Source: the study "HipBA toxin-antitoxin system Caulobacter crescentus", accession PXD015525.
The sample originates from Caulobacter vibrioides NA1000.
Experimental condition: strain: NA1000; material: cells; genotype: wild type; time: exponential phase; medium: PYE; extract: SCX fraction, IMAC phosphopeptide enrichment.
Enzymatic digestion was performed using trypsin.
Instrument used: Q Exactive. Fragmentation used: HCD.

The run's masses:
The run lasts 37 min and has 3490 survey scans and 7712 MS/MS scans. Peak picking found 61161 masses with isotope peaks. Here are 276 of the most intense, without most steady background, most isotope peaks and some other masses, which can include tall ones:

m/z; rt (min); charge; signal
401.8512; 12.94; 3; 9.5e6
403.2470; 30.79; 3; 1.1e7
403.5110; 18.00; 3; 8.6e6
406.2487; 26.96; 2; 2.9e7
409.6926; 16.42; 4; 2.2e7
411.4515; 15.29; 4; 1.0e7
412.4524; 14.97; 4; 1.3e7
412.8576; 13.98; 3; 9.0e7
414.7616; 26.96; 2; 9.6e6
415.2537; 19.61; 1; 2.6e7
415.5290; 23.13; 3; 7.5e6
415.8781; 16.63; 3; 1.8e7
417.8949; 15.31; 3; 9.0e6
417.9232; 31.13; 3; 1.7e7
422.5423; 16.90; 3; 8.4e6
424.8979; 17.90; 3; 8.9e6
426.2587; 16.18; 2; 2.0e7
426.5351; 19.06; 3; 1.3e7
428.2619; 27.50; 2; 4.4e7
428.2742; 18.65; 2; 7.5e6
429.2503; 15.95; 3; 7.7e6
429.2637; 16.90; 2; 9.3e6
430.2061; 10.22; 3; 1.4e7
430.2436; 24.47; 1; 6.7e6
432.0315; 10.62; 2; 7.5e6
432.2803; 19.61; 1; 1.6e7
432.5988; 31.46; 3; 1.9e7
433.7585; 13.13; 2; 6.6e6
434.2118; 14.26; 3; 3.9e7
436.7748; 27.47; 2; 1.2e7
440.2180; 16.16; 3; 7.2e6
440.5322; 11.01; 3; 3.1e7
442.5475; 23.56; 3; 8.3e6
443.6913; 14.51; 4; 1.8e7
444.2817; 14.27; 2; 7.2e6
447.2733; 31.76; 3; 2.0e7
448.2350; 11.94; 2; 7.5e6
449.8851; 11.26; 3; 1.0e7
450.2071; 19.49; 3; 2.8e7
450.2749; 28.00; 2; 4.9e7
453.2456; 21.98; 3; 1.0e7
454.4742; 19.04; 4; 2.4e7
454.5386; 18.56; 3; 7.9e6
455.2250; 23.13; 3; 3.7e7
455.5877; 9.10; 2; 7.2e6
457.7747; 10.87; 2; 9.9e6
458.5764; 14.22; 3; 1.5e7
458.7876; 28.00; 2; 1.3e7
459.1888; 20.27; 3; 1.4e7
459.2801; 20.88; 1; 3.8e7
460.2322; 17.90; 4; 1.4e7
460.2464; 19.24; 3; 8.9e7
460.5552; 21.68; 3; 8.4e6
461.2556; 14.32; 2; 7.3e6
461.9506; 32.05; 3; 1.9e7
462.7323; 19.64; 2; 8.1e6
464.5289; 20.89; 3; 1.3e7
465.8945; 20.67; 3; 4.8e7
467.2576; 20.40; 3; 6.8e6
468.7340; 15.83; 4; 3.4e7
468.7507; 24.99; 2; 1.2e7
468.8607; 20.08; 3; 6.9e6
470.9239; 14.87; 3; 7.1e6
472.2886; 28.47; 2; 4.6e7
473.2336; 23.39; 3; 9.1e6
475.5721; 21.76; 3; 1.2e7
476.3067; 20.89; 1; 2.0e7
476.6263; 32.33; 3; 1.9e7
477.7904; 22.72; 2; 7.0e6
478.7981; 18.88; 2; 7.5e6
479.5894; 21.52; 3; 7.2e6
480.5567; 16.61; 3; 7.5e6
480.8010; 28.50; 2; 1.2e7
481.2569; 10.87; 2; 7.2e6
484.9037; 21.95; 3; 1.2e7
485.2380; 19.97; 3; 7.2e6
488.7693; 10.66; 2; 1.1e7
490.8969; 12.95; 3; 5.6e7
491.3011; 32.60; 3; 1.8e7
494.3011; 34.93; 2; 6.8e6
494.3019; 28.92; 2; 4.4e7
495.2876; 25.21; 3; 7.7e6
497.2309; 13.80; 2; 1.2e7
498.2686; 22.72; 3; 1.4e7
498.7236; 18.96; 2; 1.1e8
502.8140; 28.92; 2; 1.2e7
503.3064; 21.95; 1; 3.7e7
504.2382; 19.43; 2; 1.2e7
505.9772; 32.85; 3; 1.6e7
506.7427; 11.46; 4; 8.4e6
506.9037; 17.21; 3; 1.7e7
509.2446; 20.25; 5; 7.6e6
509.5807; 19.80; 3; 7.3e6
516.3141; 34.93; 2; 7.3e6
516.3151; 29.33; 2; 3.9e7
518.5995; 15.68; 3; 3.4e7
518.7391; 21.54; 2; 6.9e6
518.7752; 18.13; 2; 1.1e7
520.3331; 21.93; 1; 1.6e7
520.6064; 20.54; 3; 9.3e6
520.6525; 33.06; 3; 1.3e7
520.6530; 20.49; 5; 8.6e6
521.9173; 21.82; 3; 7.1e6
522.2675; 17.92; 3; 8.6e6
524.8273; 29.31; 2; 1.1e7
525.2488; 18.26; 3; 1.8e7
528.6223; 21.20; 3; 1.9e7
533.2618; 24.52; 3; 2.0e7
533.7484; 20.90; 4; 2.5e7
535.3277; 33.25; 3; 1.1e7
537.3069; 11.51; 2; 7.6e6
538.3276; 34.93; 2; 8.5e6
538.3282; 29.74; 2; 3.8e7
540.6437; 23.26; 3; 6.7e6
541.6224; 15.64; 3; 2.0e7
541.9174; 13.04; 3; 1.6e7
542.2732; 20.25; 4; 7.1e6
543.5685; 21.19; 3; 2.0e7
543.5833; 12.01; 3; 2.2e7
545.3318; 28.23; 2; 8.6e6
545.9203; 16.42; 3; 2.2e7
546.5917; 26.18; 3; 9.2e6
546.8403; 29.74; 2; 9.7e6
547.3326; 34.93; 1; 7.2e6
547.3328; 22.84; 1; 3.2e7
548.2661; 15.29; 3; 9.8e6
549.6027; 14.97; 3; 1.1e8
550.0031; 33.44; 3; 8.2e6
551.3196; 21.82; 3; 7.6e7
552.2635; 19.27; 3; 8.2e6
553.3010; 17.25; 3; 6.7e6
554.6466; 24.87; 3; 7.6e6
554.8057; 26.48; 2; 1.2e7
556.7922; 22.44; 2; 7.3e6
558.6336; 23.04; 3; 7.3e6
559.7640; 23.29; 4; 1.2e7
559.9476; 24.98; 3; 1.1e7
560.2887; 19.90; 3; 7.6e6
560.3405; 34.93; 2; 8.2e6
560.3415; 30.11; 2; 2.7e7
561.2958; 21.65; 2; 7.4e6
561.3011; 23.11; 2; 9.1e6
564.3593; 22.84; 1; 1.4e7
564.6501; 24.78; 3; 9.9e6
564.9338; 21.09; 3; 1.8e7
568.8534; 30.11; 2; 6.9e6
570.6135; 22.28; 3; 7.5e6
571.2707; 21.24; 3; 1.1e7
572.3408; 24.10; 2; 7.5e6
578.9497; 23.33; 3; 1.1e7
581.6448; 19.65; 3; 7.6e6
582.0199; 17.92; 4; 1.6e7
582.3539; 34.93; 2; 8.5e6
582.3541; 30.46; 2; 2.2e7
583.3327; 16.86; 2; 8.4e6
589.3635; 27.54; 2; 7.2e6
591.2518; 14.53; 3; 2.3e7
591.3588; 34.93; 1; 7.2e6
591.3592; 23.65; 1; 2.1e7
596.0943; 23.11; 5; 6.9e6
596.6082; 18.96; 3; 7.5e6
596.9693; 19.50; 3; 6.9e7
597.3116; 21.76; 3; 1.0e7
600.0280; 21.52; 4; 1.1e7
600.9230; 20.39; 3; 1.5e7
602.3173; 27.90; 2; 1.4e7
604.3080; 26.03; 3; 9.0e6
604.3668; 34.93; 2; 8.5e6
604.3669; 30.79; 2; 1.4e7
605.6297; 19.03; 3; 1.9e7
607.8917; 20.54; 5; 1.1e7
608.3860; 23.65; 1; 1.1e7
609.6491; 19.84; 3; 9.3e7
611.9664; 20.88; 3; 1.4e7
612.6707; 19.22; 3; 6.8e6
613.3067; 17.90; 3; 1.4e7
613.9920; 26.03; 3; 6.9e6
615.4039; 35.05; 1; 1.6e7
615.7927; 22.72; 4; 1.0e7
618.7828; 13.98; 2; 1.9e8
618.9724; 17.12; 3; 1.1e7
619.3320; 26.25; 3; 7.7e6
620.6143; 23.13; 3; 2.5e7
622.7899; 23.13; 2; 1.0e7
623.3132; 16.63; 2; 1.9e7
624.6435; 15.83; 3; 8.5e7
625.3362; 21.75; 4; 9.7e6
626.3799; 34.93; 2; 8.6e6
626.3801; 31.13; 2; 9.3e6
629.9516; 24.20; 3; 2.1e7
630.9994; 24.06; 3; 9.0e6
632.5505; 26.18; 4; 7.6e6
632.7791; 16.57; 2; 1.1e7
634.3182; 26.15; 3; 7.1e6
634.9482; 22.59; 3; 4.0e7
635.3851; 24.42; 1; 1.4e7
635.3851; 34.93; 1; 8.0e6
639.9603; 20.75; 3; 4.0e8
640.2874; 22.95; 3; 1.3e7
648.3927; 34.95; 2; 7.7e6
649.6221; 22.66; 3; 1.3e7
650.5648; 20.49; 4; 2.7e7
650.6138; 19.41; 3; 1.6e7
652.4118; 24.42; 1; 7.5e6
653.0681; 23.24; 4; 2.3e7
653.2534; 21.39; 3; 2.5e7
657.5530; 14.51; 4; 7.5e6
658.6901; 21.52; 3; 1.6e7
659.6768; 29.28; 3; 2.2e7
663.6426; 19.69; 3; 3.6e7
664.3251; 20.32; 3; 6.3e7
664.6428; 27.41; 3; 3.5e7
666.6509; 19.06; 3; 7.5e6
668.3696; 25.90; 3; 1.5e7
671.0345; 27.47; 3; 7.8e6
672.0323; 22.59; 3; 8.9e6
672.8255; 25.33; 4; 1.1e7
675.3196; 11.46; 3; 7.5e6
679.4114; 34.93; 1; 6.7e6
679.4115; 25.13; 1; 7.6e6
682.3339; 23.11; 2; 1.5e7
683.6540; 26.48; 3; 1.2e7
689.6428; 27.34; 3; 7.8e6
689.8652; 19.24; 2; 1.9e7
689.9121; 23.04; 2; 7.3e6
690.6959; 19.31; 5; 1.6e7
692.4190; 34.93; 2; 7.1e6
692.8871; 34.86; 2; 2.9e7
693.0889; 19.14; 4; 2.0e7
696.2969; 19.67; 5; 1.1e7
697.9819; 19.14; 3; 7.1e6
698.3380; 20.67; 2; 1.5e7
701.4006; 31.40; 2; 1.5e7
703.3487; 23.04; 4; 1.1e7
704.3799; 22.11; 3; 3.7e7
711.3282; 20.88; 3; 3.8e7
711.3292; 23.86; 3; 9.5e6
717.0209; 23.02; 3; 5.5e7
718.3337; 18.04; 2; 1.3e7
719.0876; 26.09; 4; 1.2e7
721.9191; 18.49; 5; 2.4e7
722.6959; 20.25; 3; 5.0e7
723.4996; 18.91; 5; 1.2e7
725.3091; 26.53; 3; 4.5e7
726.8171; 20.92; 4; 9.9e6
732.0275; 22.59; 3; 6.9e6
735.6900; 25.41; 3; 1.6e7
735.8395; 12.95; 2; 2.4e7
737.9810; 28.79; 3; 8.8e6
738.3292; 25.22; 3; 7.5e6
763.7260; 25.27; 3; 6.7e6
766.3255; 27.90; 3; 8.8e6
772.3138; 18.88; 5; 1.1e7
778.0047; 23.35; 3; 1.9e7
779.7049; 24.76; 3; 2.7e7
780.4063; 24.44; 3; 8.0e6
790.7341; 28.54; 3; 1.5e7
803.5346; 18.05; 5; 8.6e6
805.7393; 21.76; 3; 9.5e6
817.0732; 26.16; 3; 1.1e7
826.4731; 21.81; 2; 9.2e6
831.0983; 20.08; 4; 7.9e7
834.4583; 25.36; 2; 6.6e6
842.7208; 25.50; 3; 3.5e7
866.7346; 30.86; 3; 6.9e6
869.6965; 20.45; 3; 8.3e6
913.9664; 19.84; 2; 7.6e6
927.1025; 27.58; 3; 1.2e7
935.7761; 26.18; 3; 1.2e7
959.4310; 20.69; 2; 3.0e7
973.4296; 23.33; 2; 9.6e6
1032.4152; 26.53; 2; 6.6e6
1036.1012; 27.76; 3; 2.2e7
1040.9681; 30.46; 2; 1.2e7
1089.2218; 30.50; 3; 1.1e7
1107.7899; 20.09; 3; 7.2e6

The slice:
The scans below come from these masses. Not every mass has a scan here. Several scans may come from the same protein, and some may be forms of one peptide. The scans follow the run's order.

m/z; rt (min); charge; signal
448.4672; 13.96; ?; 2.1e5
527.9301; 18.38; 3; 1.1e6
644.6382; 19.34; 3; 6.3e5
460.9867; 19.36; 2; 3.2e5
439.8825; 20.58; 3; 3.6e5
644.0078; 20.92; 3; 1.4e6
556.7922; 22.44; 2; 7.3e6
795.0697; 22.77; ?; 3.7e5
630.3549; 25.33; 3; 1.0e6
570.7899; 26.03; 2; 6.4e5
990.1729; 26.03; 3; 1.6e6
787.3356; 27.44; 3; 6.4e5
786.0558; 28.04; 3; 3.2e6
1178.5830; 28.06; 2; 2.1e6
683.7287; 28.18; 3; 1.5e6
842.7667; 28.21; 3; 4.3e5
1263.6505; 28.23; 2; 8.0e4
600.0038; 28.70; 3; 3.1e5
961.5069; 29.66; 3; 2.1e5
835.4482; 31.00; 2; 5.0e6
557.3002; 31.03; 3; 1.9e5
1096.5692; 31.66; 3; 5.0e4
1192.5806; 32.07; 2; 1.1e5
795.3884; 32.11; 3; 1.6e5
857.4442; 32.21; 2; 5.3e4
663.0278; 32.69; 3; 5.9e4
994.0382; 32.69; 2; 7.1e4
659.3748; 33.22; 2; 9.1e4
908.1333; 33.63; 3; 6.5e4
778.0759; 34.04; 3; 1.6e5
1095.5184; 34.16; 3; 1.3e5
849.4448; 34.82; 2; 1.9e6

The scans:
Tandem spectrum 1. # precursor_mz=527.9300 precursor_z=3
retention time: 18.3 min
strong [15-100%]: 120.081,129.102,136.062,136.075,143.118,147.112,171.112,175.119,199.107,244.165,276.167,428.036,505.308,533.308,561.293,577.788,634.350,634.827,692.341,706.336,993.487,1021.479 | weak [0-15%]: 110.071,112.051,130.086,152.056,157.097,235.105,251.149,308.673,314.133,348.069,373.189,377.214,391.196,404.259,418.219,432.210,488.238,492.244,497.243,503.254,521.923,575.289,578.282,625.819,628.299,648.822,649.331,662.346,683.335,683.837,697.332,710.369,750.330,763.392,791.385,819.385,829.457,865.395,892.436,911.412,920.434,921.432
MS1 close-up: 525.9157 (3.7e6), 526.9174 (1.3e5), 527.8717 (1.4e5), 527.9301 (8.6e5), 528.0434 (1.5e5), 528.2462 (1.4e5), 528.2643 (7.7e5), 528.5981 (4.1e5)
Fragment matches: no ion series assigned
Peptide call: unknown

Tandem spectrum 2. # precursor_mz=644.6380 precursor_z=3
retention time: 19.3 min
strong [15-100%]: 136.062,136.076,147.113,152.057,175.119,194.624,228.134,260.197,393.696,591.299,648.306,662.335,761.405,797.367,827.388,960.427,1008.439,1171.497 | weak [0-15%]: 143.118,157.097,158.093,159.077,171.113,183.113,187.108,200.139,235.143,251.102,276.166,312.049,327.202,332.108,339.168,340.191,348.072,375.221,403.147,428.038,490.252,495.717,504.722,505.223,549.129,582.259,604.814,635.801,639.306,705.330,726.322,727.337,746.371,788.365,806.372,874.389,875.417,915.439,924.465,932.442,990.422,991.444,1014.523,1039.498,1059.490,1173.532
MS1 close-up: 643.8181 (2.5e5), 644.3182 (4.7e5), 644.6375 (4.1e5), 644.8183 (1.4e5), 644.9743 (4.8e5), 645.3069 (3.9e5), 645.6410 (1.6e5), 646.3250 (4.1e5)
Fragment matches: y1+ +K at 147.113, y2+ +L at 260.197, y3+ +D at 375.221, y4+ +D at 490.252, y5+ +T at 591.299, y6+ +A at 662.335, y7+ +V at 761.405, y8+ +Y at 924.465, y9+ +D at 1039.498, b5+ at 648.306, b6+ +G at 705.330, b7+ +T at 806.372, b9+ +SD at 1008.439, b9++ at 504.722, b10+ +Y at 1171.497, b7-H2O+ at 788.365, b9-H2O+ at 990.422, b9-H2O++ at 495.717, int. VA-CO at 143.118, int. GT at 159.077, int. VA at 171.113, int. TDD at 332.108, int. ATDD at 403.147, imm(Y) at 136.076, b9++ isotope at 505.223
Peptide call: SQRFEGTSDYVATDDLK 99%

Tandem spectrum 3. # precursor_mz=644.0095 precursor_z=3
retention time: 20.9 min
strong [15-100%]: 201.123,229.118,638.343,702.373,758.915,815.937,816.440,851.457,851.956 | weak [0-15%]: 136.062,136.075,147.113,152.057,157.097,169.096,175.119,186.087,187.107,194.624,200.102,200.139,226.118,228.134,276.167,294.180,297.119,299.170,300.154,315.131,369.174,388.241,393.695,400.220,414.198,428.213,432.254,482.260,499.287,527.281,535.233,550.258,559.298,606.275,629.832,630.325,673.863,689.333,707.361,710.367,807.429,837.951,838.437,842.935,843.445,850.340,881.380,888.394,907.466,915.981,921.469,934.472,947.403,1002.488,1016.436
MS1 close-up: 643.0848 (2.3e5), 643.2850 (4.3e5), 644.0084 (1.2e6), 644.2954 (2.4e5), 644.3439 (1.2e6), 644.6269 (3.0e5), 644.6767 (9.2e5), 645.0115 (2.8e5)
Fragment matches: y1+ +R at 175.119, y4+ +SLG at 432.254, y11++ at 638.343, y12++ +A at 673.863, y13++ +G at 702.373, y14++ +I at 758.915, y15++ +N at 815.937, y16++ +A at 851.457, y17++ +E at 915.981, b2+ +VE at 229.118, b3+ +A at 300.154, b4+ +N at 414.198, b5+ +I at 527.281, y8-NH3+ at 934.472, y11-NH3++ at 629.832, y15-NH3++ at 807.429, y16-NH3++ at 842.935, y17-NH3++ at 907.466, a2+ at 201.123, a5+ at 499.287, int. AP at 169.096, int. AN at 186.087, int. NI-CO at 200.139, int. PQ at 226.118, int. NI at 228.134, int. EAN-H2O at 297.119, int. ANI at 299.170, int. EAN at 315.131, int. EANI at 428.213, imm(Y) at 136.075, y15++ isotope at 816.440, y16++ isotope at 851.956
Peptide call: VEANIGAPQVAYRESLGR 99%

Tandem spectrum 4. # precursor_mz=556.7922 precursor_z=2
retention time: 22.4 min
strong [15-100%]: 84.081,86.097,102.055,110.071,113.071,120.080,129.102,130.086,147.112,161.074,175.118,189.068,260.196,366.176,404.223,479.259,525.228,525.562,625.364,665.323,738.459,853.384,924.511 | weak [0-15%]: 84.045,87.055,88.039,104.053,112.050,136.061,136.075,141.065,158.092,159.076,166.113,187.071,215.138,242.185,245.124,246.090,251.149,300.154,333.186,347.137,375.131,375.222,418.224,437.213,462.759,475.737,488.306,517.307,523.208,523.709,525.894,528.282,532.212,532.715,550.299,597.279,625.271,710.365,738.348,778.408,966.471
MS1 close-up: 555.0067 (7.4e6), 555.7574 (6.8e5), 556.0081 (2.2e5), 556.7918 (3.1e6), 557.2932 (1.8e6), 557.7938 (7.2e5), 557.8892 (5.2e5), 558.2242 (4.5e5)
Fragment matches: y1+ +K at 147.112, y2+ +I at 260.196, y3+ +D at 375.222, y4+ +L at 488.306, y5+ +H at 625.364, y8+ +GEL at 924.511, y8++ at 462.759, y9++ +M at 528.282, b2+ +GM at 189.068, b3+ +G at 246.090, b4+ +E at 375.131, b6+ +LH at 625.271, b8+ +LD at 853.384, b9+ +I at 966.471, y1-H2O+ at 129.102, y1-NH3+ at 130.086, y2-H2O+ at 242.185, a2+ at 161.074, a4+ at 347.137, a6+ at 597.279, int. GE-CO at 159.076, int. GE at 187.071, int. LH at 251.149, int. GEL at 300.154, int. HLD at 366.176, int. GELH at 437.213, int. LHLD at 479.259, imm(E-H2O) at 84.045, imm(K-NH3) at 84.081, imm(L/I) at 86.097, imm(D) at 88.039, imm(E) at 102.055, imm(M) at 104.053, imm(H) at 110.071
Peptide call: GMGELHLDIK 99%

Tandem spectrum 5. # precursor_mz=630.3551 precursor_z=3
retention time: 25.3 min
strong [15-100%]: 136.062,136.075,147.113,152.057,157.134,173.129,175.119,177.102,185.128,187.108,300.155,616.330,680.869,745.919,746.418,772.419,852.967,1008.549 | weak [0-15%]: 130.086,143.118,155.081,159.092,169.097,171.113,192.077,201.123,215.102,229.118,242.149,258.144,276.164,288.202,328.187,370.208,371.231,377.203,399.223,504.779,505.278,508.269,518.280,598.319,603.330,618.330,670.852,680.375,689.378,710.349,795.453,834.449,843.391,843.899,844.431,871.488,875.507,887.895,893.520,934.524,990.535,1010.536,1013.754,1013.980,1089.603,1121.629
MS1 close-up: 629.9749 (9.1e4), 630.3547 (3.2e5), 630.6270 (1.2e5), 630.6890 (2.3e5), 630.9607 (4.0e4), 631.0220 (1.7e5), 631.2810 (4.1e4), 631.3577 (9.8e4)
Fragment matches: y1+ +K at 147.113, y3+ +TE at 377.203, y6+ +PAA at 616.330, y8+ +GV at 772.419, y9+ +V at 871.488, y10+ +H at 1008.549, y10++ at 504.779, y11+ +L at 1121.629, y13++ +QQ at 689.378, y14++ +I at 745.919, y15++ +V at 795.453, y16++ +D at 852.967, b2+ +AI at 185.128, b3+ +D at 300.155, b4+ +V at 399.223, y1-NH3+ at 130.086, y2-H2O+ at 258.144, y6-H2O+ at 598.319, y10-H2O+ at 990.535, y13-H2O++ at 680.375, y13-NH3++ at 680.869, a2+ at 157.134, a4+ at 371.231, int. PA at 169.097, int. DV-CO at 187.108, int. ID-CO at 201.123, int. DV at 215.102, int. ID at 229.118, int. IQ at 242.149, int. IDV at 328.187, int. IQQ at 370.208, y14++ isotope at 746.418
Peptide call: AIDVIQQLHVGVPAATEK 99%

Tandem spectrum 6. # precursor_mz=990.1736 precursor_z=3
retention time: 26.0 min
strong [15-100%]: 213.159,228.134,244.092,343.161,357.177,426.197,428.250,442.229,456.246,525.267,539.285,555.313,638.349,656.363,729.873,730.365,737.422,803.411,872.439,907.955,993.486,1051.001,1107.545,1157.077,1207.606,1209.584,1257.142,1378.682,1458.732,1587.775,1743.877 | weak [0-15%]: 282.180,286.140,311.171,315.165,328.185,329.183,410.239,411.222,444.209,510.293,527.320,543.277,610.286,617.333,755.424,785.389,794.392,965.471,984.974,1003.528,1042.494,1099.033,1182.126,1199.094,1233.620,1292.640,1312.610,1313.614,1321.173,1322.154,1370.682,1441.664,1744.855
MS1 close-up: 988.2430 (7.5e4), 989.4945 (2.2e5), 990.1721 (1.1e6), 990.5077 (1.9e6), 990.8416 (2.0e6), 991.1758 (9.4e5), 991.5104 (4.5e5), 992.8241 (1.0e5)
Fragment matches: y5+ at 617.333, y6+ +W at 803.411, y8+ +TV at 1003.528, y10+ +TE at 1233.620, y12+ +PQ at 1458.732, y12++ at 729.873, y13+ +E at 1587.775, y13++ at 794.392, y15+ +GV at 1743.877, y15++ at 872.439, y16++ +A at 907.955, y18++ +GN at 993.486, y19++ +D at 1051.001, y20++ +L at 1107.545, y21++ +V at 1157.077, y22++ +T at 1207.606, y23++ +V at 1257.142, y24++ +A at 1292.640, y25++ +G at 1321.173, y26++ +D at 1378.682, b2+ +VL at 213.159, b3+ +D at 328.185, b5+ +GA at 456.246, b6+ +V at 555.313, b7+ +T at 656.363, b8+ +V at 755.424, y3-H2O+ at 315.165, y4-NH3+ at 444.209, y13-H2O++ at 785.389, y18-NH3++ at 984.974, y19-NH3++ at 1042.494, y20-NH3++ at 1099.033, y22-NH3++ at 1199.094, b7-H2O+ at 638.349, b8-H2O+ at 737.422, a5+ at 428.250, a6+ at 527.320, int. GAV at 228.134, int. DGA at 244.092, int. LDG at 286.140, int. GAVT at 329.183, int. DGAV at 343.161, int. LDGA at 357.177
Peptide call: VLDGAVTVLDGNAGVEPQTETVWRQADK 99%

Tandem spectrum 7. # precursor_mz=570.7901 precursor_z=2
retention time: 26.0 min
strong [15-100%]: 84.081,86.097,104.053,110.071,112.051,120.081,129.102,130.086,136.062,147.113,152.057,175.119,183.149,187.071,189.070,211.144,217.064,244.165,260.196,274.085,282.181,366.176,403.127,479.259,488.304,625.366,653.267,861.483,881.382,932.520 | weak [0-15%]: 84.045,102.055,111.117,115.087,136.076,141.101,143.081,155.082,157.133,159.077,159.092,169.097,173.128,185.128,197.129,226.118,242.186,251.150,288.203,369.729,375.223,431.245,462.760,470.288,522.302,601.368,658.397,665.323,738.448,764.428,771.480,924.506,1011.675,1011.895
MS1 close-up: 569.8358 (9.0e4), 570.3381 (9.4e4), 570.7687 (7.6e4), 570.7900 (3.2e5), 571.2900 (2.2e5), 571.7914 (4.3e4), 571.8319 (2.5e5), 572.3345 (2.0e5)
Against scan 4, the neutral mass is about 28.00 Da heavier. Shared peaks include scan 4's y1+, y2+, y3+, y4+, y5+, y8+ and y8++. Shifted by that mass: that scan's b2+ to 217.064, b3+ to 274.085, b4+ to 403.127, b6+ to 653.267, b8+ to 881.382.
Fragment matches: y1+ +K at 147.113, y2+ +I at 260.196, y3+ +D at 375.223, y4+ +L at 488.304, y5+ +H at 625.366, y6+ +L at 738.448, y6++ at 369.729, y8+ +GE at 924.506, y8++ at 462.760, b2+ +[Formyl]-GM at 217.064, b3+ +G at 274.085, b4+ +E at 403.127, b6+ +LH at 653.267, b8+ +LD at 881.382, y1-H2O+ at 129.102, y1-NH3+ at 130.086, y2-H2O+ at 242.186, a2+ at 189.070, int. GE-CO at 159.077, int. GE at 187.071, int. LH at 251.150, int. HLD at 366.176, int. LHLD at 479.259, imm(E-H2O) at 84.045, imm(K-NH3) at 84.081, imm(L/I) at 86.097, imm(E) at 102.055, imm(M) at 104.053, imm(H) at 110.071
Peptide call: [Formyl]-GMGELHLDIK 85%; alternatively another sequence or form 15%

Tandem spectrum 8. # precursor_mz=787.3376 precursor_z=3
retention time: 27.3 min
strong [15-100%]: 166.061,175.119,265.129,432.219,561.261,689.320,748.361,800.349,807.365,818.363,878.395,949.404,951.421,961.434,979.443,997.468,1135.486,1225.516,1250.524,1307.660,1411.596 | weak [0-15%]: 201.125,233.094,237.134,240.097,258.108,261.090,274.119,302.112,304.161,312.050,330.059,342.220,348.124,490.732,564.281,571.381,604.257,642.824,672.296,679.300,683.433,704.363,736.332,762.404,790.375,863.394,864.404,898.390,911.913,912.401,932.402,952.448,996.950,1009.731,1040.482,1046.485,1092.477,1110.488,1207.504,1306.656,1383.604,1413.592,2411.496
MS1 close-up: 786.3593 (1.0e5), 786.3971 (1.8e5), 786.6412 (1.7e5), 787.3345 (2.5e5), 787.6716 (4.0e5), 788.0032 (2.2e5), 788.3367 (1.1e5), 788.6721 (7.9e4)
Fragment matches: y1+ +R at 175.119, y2+ +E at 304.161, y3+ +Q at 432.219, y4+ +E at 561.261, y5+ +Q at 689.320, y6+ +E at 818.363, y7+ +M at 949.404, y8+ +W at 1135.486, y9+ +D at 1250.524, b5+ at 564.281, b6+ +D at 679.300, b7+ +G at 736.332, b8+ +A at 807.365, b9+ +A at 878.395, b10+ +T at 979.443, b11+ +M at 1110.488, b12+ +D at 1225.516, b13+ +W at 1411.596, y5-NH3+ at 672.296, y6-H2O+ at 800.349, b10-H2O+ at 961.434, b11-H2O+ at 1092.477, b12-H2O+ at 1207.504, b12-H2O++ at 604.257, a13+ at 1383.604, int. TM at 233.094, int. VH at 237.134, int. EQ-H2O at 240.097, int. EQ at 258.108, int. ME at 261.090, int. DW-CO at 274.119, int. DW at 302.112, int. TMD at 348.124
Peptide call: [Formyl]-IGEVHDGAATMDWMEQEQER 60%; alternatively another sequence or form 40%

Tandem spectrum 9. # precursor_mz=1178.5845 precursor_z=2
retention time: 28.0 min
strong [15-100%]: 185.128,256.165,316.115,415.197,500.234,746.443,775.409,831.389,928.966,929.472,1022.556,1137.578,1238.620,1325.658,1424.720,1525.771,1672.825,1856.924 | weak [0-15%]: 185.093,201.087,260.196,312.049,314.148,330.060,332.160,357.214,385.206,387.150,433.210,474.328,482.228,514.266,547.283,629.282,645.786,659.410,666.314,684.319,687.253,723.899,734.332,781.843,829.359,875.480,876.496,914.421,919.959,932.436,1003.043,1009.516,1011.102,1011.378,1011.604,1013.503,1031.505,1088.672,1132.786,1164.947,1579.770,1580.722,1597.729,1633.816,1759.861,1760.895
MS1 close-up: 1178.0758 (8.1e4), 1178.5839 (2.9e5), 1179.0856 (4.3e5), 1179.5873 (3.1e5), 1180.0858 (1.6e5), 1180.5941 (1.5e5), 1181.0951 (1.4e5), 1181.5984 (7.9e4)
Fragment matches: y2+ +LK at 260.196, y4+ +TI at 474.328, y6+ +GQ at 659.410, y7+ +S at 746.443, y8+ +E at 875.480, y9+ +F at 1022.556, y10+ +D at 1137.578, y11+ +T at 1238.620, y12+ +S at 1325.658, y13+ +V at 1424.720, y14+ +T at 1525.771, y16+ +SF at 1759.861, y17+ +P at 1856.924, y17++ at 928.966, b2+ +LA at 185.128, b3+ +A at 256.165, b4+ +E at 385.206, b5+ +D at 500.234, b7+ +PS at 684.319, b8+ +F at 831.389, b9+ +T at 932.436, b10+ +V at 1031.505, y17-H2O++ at 919.959, b5-H2O+ at 482.228, b7-H2O+ at 666.314, b9-H2O+ at 914.421, a4+ at 357.214, int. PS at 185.093, int. AE at 201.087, int. PSF-H2O at 314.148, int. AED at 316.115, int. PSF at 332.160, int. AAED at 387.150, int. PSFT at 433.210, y17++ isotope at 929.472
Peptide call: LAAEDPSFTVSTDFESGQTILK 99%

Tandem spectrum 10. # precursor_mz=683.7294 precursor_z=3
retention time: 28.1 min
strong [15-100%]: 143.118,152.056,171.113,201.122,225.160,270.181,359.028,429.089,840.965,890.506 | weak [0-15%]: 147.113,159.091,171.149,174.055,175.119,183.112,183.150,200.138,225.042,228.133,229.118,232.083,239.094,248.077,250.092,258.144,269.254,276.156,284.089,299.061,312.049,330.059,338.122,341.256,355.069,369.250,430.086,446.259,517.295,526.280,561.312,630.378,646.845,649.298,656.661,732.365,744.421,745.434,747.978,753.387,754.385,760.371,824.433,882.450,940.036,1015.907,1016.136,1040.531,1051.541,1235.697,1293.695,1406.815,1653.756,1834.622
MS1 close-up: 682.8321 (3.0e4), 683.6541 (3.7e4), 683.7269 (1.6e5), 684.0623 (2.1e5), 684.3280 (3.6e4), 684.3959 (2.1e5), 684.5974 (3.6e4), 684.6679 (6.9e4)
Fragment matches: y1+ +K at 147.113, y2+ +E at 276.156, y4+ +GI at 446.259, y5+ +A at 517.295, y6+ +L at 630.378, y7+ +N at 744.421, y16++ at 840.965, y17++ +V at 890.506, y18++ +V at 940.036, b2+ +GL at 171.113, b3+ +V at 270.181, b4+ +V at 369.250, b11++ at 561.312, y2-H2O+ at 258.144, a2+ at 143.118, a4+ at 341.256, int. LN-CO at 200.138, int. LN at 228.133
Peptide call: GLVVPVVRDADALNLAGIEK 99%

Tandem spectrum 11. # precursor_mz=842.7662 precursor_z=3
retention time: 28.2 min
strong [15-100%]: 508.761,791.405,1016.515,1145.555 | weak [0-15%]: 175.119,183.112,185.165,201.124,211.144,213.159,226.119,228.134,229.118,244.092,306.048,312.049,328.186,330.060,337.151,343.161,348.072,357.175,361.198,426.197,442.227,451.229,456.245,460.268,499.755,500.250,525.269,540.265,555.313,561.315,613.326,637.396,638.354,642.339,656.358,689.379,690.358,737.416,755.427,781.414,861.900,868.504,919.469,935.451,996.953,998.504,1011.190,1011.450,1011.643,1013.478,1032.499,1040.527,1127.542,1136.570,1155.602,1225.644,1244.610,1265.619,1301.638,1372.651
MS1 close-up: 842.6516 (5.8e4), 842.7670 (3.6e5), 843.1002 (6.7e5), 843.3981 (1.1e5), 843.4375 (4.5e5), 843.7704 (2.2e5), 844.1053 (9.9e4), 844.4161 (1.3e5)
Against scan 6, this peptide measures about 442.22 Da lighter. Recurring here: scan 6's b2+, b3+, b5+, b6+, b7+ and b8+. Moved by the same mass, divided by the ion's charge: that scan's y6+ to 361.198 (y2+ here), y8+ to 561.315 (y4+ here), y10+ to 791.405 (y6+ here), y12+ to 1016.515 (y8+ here), y12++ to 508.761 (y8++ here).
Fragment matches: y1+ +R at 175.119, y2+ +W at 361.198, y3+ +V at 460.268, y4+ +T at 561.315, y5+ +E at 690.358, y6+ +T at 791.405, y7+ +Q at 919.469, y8+ +P at 1016.515, y8++ at 508.761, y9+ +E at 1145.555, y11+ +GV at 1301.638, b2+ +VL at 213.159, b3+ +D at 328.186, b5+ +GA at 456.245, b6+ +V at 555.313, b7+ +T at 656.358, b8+ +V at 755.427, b9+ +L at 868.504, b13+ at 1225.644, y7-H2O++ at 451.229, y8-H2O+ at 998.504, y8-H2O++ at 499.755, y8-NH3++ at 500.250, y9-H2O+ at 1127.542, b7-H2O+ at 638.354, b8-H2O+ at 737.416, a2+ at 185.165, int. VT-H2O at 183.112, int. VT at 201.124, int. PQ at 226.119, int. GAV at 228.134, int. LD at 229.118, int. DGA at 244.092, int. DGAV at 343.161, int. LDGA at 357.175
Peptide call: VLDGAVTVLDGNAGVEPQTETVWR 99%

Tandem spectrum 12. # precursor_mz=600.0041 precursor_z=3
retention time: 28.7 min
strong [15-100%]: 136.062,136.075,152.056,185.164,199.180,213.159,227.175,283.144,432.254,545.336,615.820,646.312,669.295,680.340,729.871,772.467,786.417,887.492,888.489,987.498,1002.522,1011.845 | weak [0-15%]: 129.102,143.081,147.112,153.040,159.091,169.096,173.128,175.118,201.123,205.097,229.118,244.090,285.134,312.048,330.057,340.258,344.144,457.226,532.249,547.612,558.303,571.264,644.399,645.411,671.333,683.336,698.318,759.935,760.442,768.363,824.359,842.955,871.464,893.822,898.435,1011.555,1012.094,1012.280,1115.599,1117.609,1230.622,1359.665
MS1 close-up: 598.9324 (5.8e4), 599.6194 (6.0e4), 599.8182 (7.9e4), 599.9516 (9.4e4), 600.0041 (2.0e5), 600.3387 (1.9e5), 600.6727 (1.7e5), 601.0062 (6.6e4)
Fragment matches: y1+ +K at 147.112, y3+ +RE at 432.254, y4+ +L at 545.336, y5+ +V at 644.399, y6+ +Q at 772.467, y7+ +D at 887.492, y8+ +D at 1002.522, y9+ +I at 1115.599, y9++ at 558.303, y10+ +D at 1230.622, y10++ at 615.820, y11+ +E at 1359.665, y11++ at 680.340, y12++ +V at 729.871, y13++ +L at 786.417, y14++ +L at 842.955, b2+ +LL at 227.175, b3+ +L at 340.258, y1-H2O+ at 129.102, y11-H2O++ at 671.333, a2+ at 199.180, int. LV-CO at 185.164, int. VE-CO at 201.123, int. LV at 213.159, int. VE at 229.118, int. DQ at 244.090, int. VED at 344.144, int. LVED at 457.226
Peptide call: LLLVEDIDDQVLREK 99%

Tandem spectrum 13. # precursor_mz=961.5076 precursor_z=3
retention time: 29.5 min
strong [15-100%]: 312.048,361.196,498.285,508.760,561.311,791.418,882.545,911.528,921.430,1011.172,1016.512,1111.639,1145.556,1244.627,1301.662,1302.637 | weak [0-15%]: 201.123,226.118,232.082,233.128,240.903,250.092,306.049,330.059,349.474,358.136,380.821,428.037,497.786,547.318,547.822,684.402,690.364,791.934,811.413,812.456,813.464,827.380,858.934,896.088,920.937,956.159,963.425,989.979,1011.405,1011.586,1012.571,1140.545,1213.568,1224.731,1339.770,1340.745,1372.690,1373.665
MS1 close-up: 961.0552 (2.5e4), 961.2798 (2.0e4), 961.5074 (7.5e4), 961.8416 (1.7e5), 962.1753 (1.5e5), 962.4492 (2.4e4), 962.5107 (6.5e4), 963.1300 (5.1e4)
Relative to scan 11, the neutral mass is about 356.22 Da heavier. Shared peaks include scan 11's y2+, y4+, y5+, y6+, y8+, y8++, y9+ and y11+. Moved by the same mass: that scan's b3+ to 684.402 (b6+ here), b5+ to 812.456 (b8+ here), b6+ to 911.528 (b9+ here), b7+ to 1012.571 (b10+ here), b8+ to 1111.639 (b11+ here).
Fragment matches: y2+ +WR at 361.196, y4+ +TV at 561.311, y5+ +E at 690.364, y6+ +T at 791.418, y8+ +PQ at 1016.512, y8++ at 508.760, y9+ +E at 1145.556, y10+ +V at 1244.627, y11+ +G at 1301.662, y12+ +A at 1372.690, b2+ +SL at 201.123, b6+ at 684.402, b8+ +GA at 812.456, b9+ +V at 911.528, b10+ +T at 1012.571, b11+ +V at 1111.639, b12+ +L at 1224.731, b13+ +D at 1339.770, b10-H2O++ at 497.786, b10-NH3++ at 498.285, b11-H2O++ at 547.318, b11-NH3++ at 547.822, int. PQ at 226.118, int. DGNA at 358.136
Peptide call: SLRVLDGAVTVLDGNAGVEPQTETVWR 99%

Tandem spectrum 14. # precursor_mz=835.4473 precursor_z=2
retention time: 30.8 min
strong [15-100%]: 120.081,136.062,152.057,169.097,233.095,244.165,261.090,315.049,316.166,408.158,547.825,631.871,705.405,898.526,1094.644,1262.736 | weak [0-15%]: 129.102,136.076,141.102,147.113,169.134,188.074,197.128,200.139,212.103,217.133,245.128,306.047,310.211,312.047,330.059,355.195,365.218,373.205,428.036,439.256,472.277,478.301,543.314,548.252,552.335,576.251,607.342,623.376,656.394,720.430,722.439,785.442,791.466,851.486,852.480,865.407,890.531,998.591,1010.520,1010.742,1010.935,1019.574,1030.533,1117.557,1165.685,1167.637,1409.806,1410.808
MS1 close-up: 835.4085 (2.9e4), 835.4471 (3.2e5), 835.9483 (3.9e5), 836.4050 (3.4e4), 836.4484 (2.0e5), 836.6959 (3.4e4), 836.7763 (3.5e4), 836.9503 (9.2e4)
Fragment matches: y1+ +K at 147.113, y2+ +P at 244.165, y3+ +E at 373.205, y4+ +V at 472.277, y5+ +A at 543.314, y6+ +I at 656.394, y7+ +E at 785.442, y8+ +I at 898.526, y10+ +PV at 1094.644, y10++ at 547.825, y11+ +A at 1165.685, y12+ +P at 1262.736, y12++ at 631.871, y13+ +F at 1409.806, y13++ at 705.405, b2+ +ME at 261.090, b3+ +F at 408.158, b5+ +PA at 576.251, y1-H2O+ at 129.102, y3-H2O+ at 355.195, a2+ at 233.095, a5+ at 548.252, int. PA-CO at 141.102, int. PA at 169.097, int. PV-CO at 169.134, int. PV at 197.128, int. FP-CO at 217.133, int. FP at 245.128, int. PVI at 310.211, int. FPA at 316.166, int. PAPV at 365.218, int. PVIE at 439.256, int. PAPVI at 478.301, int. PVIEI at 552.335, int. PAPVIE at 607.342, int. PVIEIA at 623.376, imm(F) at 120.081, y13+ isotope at 1410.808
Peptide call: MEFPAPVIEIAVEPK 99%

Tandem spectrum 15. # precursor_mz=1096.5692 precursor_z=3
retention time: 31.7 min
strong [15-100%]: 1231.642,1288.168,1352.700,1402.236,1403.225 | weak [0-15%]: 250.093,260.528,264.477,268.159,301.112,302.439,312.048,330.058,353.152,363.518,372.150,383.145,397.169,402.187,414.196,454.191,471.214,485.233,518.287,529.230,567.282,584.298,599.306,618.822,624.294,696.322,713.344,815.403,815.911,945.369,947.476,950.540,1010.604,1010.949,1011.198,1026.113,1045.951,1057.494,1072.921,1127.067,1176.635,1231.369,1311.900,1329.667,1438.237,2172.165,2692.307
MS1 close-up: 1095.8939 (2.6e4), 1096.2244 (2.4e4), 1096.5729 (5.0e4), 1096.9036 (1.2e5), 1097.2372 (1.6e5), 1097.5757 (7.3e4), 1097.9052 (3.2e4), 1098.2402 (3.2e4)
Fragment matches: y4+ at 518.287, y8+ at 947.476, y15++ at 815.403, y22++ at 1231.642, y23++ +L at 1288.168, y24++ +E at 1352.700, y25++ +V at 1402.236, b4+ at 414.196, b5+ +A at 485.233, b6+ +V at 584.298, b7+ +E at 713.344, b4-NH3+ at 397.169, b6-NH3+ at 567.282, b7-NH3+ at 696.322, int. NDA at 301.112, y15++ isotope at 815.911
Peptide call: AINDAVELPIFVYNVPGRTGVDISNDTLER 90%

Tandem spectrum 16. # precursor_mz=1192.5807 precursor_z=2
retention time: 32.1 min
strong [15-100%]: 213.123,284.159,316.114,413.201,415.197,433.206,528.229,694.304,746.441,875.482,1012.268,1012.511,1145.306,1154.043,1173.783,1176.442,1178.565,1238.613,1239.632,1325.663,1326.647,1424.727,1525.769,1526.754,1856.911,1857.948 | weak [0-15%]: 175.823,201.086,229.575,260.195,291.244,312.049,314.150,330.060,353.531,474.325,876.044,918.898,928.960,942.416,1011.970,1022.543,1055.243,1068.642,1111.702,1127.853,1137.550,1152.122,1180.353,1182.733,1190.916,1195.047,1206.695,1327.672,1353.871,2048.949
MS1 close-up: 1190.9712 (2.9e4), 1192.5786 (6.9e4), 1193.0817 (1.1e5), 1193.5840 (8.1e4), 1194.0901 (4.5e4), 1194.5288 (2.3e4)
Against scan 9, this peptide measures about 27.99 Da heavier. The peaks in common include scan 9's y8+, y9+, y11+, y12+, y13+, y14+, y17+ and y17++. Shifted by that mass: that scan's b2+ to 213.123, b3+ to 284.159, b4+ to 413.201, b5+ to 528.229.
Fragment matches: y2+ +LK at 260.195, y4+ +TI at 474.325, y7+ +SGQ at 746.441, y8+ +E at 875.482, y9+ +F at 1022.543, y11+ +TD at 1238.613, y12+ +S at 1325.663, y13+ +V at 1424.727, y14+ +T at 1525.769, y17+ +PSF at 1856.911, y17++ at 928.960, b2+ +[Formyl]-LA at 213.123, b3+ +A at 284.159, b4+ +E at 413.201, b5+ +D at 528.229, b7-H2O+ at 694.304, b9-H2O+ at 942.416, int. AE at 201.086, int. AED at 316.114, int. PSFT at 433.206
Peptide call: [Formyl]-LAAEDPSFTVSTDFESGQTILK 85%; alternatively another sequence or form 15%

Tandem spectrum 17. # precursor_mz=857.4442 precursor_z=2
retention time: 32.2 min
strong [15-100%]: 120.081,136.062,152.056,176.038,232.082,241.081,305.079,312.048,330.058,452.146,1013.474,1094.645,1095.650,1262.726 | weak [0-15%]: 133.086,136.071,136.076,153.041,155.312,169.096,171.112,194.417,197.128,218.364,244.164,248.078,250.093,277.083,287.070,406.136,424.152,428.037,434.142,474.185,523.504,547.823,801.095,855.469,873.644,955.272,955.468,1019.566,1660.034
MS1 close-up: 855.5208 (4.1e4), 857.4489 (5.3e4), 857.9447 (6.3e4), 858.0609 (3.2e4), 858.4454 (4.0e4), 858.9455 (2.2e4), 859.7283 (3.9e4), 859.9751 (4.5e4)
Fragment matches: y2+ +PK at 244.164, y10+ at 1094.645, y10++ at 547.823, y12+ +PA at 1262.726, b1+ +[Formyl]-M[Oxidation] at 176.038, b2+ +E at 305.079, b3+ +F at 452.146, b2-CH4SO+ at 241.081, b2-H2O+ at 287.070, b3-H2O+ at 434.142, a2+ at 277.083, a3+ at 424.152, imm(F) at 120.081, y10+ isotope at 1095.650
Peptide call: [Formyl]-M[Oxidation]EFPAPVIEIAVEPK 40%; alternatively another sequence or form 60%

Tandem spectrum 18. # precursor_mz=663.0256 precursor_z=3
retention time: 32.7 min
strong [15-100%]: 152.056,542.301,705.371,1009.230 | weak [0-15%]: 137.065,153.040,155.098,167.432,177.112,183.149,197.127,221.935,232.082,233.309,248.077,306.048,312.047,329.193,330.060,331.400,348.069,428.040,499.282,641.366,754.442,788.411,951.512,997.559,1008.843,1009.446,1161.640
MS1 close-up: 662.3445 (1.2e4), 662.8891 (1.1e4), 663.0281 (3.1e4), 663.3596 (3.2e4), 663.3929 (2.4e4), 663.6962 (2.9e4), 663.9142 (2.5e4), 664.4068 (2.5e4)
Fragment matches: y3+ +PGR at 329.193, y5+ +NV at 542.301, y6+ +Y at 705.371, y8+ +FV at 951.512, y10+ +PI at 1161.640
Peptide call: AINDAVELPIFVYNVPGR 90%

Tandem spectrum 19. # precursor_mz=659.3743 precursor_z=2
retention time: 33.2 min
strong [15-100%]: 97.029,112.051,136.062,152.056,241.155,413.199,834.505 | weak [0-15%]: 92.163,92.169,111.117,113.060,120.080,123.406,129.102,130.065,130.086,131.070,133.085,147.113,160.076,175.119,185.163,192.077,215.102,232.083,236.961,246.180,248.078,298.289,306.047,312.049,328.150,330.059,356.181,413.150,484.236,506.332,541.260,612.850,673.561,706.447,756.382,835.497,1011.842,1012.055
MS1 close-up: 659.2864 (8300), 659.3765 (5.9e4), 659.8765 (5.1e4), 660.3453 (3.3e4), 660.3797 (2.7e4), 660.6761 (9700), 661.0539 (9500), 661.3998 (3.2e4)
Fragment matches: y1+ +K at 147.113, y2+ +V at 246.180, y4+ +FL at 506.332, y6+ +VT at 706.447, y8+ +GA at 834.505, b2+ +[Formyl]-IV at 241.155, b3+ +D at 356.181, b4+ +G at 413.199, b5+ +A at 484.236, b6+ +G at 541.260, y1-H2O+ at 129.102, y1-NH3+ at 130.086, imm(F) at 120.080
Peptide call: [Formyl]-IVDGAGAVTFLVK 90%

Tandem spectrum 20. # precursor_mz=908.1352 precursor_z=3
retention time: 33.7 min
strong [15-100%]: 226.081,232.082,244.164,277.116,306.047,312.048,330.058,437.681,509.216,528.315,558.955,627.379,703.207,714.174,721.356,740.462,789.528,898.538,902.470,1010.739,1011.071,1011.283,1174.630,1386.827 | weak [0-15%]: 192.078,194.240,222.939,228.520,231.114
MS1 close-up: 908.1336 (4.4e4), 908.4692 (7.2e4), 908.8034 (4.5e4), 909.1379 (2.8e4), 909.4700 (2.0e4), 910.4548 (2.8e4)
Fragment matches: y2+ +PK at 244.164, y6+ at 528.315, y7+ +V at 627.379, y8+ +I at 740.462, y10+ +SA at 898.538, y12+ +FE at 1174.630, b2+ +VM at 231.114, b6+ at 721.356, int. FE at 277.116
Peptide call: VMITFEPGEPGSGFVFESAIVGGAVPK 90%

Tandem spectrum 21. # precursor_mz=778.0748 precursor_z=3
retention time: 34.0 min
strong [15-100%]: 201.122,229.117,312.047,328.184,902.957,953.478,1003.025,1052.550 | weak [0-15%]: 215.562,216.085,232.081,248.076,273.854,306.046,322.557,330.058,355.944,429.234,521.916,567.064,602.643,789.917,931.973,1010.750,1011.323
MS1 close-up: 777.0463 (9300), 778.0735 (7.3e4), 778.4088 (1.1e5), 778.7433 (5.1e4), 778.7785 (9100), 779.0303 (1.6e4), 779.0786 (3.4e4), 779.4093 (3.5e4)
Fragment matches: y14++ at 789.917, y16++ +PE at 902.957, y17++ +T at 953.478, y19++ +VV at 1052.550, b2+ +VE at 229.117, b3+ +V at 328.184, a2+ at 201.122, int. EVVT at 429.234
Peptide call: VEVVTPEEYLGSVIGDLNSRR 90%

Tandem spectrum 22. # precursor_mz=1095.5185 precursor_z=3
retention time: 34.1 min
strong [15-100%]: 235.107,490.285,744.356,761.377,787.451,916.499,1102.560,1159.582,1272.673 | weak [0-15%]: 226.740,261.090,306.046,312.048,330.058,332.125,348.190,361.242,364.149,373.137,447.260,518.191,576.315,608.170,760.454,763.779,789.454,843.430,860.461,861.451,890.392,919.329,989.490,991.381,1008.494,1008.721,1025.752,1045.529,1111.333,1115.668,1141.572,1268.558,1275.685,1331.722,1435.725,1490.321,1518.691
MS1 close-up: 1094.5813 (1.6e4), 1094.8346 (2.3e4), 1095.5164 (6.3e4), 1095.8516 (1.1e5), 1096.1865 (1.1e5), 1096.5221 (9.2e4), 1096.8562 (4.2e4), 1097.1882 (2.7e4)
Fragment matches: y3+ +TIK at 361.242, y4+ +E at 490.285, y7+ +PSI at 787.451, y8+ +E at 916.499, y9+ +E at 1045.529, y11+ +GG at 1159.582, y12+ +L at 1272.673, y13+ +Y at 1435.725, b2+ +AY at 235.107, b3+ +L at 348.190, b4+ +V at 447.260, b7+ +ENA at 761.377, b8+ +V at 860.461, b9+ +E at 989.490, b10+ +L at 1102.560, b14+ at 1518.691, y11-H2O+ at 1141.572, b7-NH3+ at 744.356, b8-NH3+ at 843.430, int. ME at 261.090, int. AME at 332.125, int. EAY at 364.149, int. GGEE at 373.137
Peptide call: AYLVENAVELDDDAMEAYLGGEEPSIETIK 99%

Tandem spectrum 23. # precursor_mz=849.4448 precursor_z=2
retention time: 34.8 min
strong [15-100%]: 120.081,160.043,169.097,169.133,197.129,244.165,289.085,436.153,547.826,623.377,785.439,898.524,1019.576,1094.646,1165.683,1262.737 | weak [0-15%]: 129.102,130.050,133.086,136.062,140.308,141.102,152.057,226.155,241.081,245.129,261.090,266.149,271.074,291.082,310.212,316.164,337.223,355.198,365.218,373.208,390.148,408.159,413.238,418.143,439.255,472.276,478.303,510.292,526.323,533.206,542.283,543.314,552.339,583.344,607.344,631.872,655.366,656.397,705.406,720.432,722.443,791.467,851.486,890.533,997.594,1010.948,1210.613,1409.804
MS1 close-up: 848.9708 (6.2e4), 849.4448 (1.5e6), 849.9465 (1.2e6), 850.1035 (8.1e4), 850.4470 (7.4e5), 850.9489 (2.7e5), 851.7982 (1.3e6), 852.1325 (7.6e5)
Compared with scan 14, this peptide measures about 27.99 Da heavier. Recurring here: scan 14's y8+, y10+, y10++, y11+, y12+, y12++, y13+ and y13++. Shifted by that mass: scan 14's b2+ to 289.085, b3+ to 436.153.
Fragment matches: y2+ +PK at 244.165, y3+ +E at 373.208, y4+ +V at 472.276, y5+ +A at 543.314, y6+ +I at 656.397, y7+ +E at 785.439, y8+ +I at 898.524, y9+ +V at 997.594, y10+ +P at 1094.646, y10++ at 547.826, y11+ +A at 1165.683, y11++ at 583.344, y12+ +P at 1262.737, y12++ at 631.872, y13+ +F at 1409.804, y13++ at 705.406, b1+ +[Formyl]-M at 160.043, b2+ +E at 289.085, b3+ +F at 436.153, b4+ +P at 533.206, y1-H2O+ at 129.102, y2-H2O+ at 226.155, y3-H2O+ at 355.198, b2-H2O+ at 271.074, b3-H2O+ at 418.143, a2+ at 261.090, a3+ at 408.159, int. PA-CO at 141.102, int. PA at 169.097, int. PV-CO at 169.133, int. PV at 197.129, int. FP at 245.129, int. PAP at 266.149, int. PVI at 310.212, int. FPA at 316.164, int. PAPV at 365.218, int. EIAV at 413.238, int. PVIE at 439.255, int. PAPVI at 478.303, int. PVIEI at 552.339, int. PAPVIE at 607.344, int. PVIEIA at 623.377, imm(F) at 120.081
Peptide call: [Formyl]-MEFPAPVIEIAVEPK 80%; alternatively another sequence or form 20%

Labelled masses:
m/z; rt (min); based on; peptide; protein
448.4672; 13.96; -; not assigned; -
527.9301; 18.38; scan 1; not assigned; -
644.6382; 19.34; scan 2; SQRFEGTSDYVATDDLK; ATP-dependent protease subunit (A0A0H3C7K1)
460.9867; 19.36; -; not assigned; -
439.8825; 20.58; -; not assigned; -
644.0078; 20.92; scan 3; VEANIGAPQVAYRESLGR; fusA
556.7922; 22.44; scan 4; GMGELHLDIK; fusA
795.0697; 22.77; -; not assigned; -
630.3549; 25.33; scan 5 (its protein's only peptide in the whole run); AIDVIQQLHVGVPAATEK; Dimeric ferredoxin-like protein (A0A0H3C9L3) (rests on one peptide)
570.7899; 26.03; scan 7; [Formyl]-GMGELHLDIK; fusA
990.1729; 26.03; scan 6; VLDGAVTVLDGNAGVEPQTETVWRQADK; fusA
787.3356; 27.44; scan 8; [Formyl]-IGEVHDGAATMDWMEQEQER (uncertain); fusA, if the peptide is right
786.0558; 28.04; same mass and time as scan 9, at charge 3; LAAEDPSFTVSTDFESGQTILK; fusA
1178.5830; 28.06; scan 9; LAAEDPSFTVSTDFESGQTILK; fusA
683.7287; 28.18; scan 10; GLVVPVVRDADALNLAGIEK; sucB
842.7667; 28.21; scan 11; VLDGAVTVLDGNAGVEPQTETVWR; fusA
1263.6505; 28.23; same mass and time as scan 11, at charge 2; VLDGAVTVLDGNAGVEPQTETVWR; fusA
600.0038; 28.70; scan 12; LLLVEDIDDQVLREK; ATP-dependent protease subunit (A0A0H3C7K1)
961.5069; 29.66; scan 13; SLRVLDGAVTVLDGNAGVEPQTETVWR; fusA
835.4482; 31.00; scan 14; MEFPAPVIEIAVEPK; fusA
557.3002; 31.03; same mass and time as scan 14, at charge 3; MEFPAPVIEIAVEPK; fusA
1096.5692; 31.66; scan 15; AINDAVELPIFVYNVPGRTGVDISNDTLER; dapA
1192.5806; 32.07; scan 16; [Formyl]-LAAEDPSFTVSTDFESGQTILK; fusA
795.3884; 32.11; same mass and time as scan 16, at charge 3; [Formyl]-LAAEDPSFTVSTDFESGQTILK; fusA
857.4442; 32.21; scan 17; [Formyl]-M[Oxidation]EFPAPVIEIAVEPK (only a guess); fusA, if the peptide is right
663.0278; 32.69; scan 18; AINDAVELPIFVYNVPGR; dapA
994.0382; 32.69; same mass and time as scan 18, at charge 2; AINDAVELPIFVYNVPGR; dapA
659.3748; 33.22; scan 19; [Formyl]-IVDGAGAVTFLVK; sucB
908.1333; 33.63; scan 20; VMITFEPGEPGSGFVFESAIVGGAVPK; fusA
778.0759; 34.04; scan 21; VEVVTPEEYLGSVIGDLNSRR; fusA
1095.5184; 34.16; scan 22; AYLVENAVELDDDAMEAYLGGEEPSIETIK; fusA
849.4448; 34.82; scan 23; [Formyl]-MEFPAPVIEIAVEPK (uncertain); fusA, if the peptide is right

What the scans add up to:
- Scans 2 and 12: 2 peptides of ATP-dependent protease subunit (CCNA_01522, A0A0H3C7K1). These scans cover residues 2-18 and 234-248 of its 289 residues.
- Scans 3, 4, 6, 7, 9, 11, 13, 14, 16, 20, 21 and 22: 10 peptides of Elongation factor G (fusA, B8H414). These scans cover residues 95-125, 213-242, 402-416, 431-462, 472-489, 510-536 and 608-628 of its 692 residues. Scans 8, 17 and 23 may belong here too.
- Scans 10 and 19: 2 peptides of Dihydrolipoyllysine-residue succinyltransferase component of 2-oxoglutarate dehydrogenase complex (sucB, A0A0H3C529). These scans cover residues 275-294 and 375-387 of its 402 residues.
- Scans 15 and 18: 2 peptides of 4-hydroxy-tetrahydrodipicolinate synthase (dapA, Q9A900). These scans cover residues 124-153 of its 294 residues.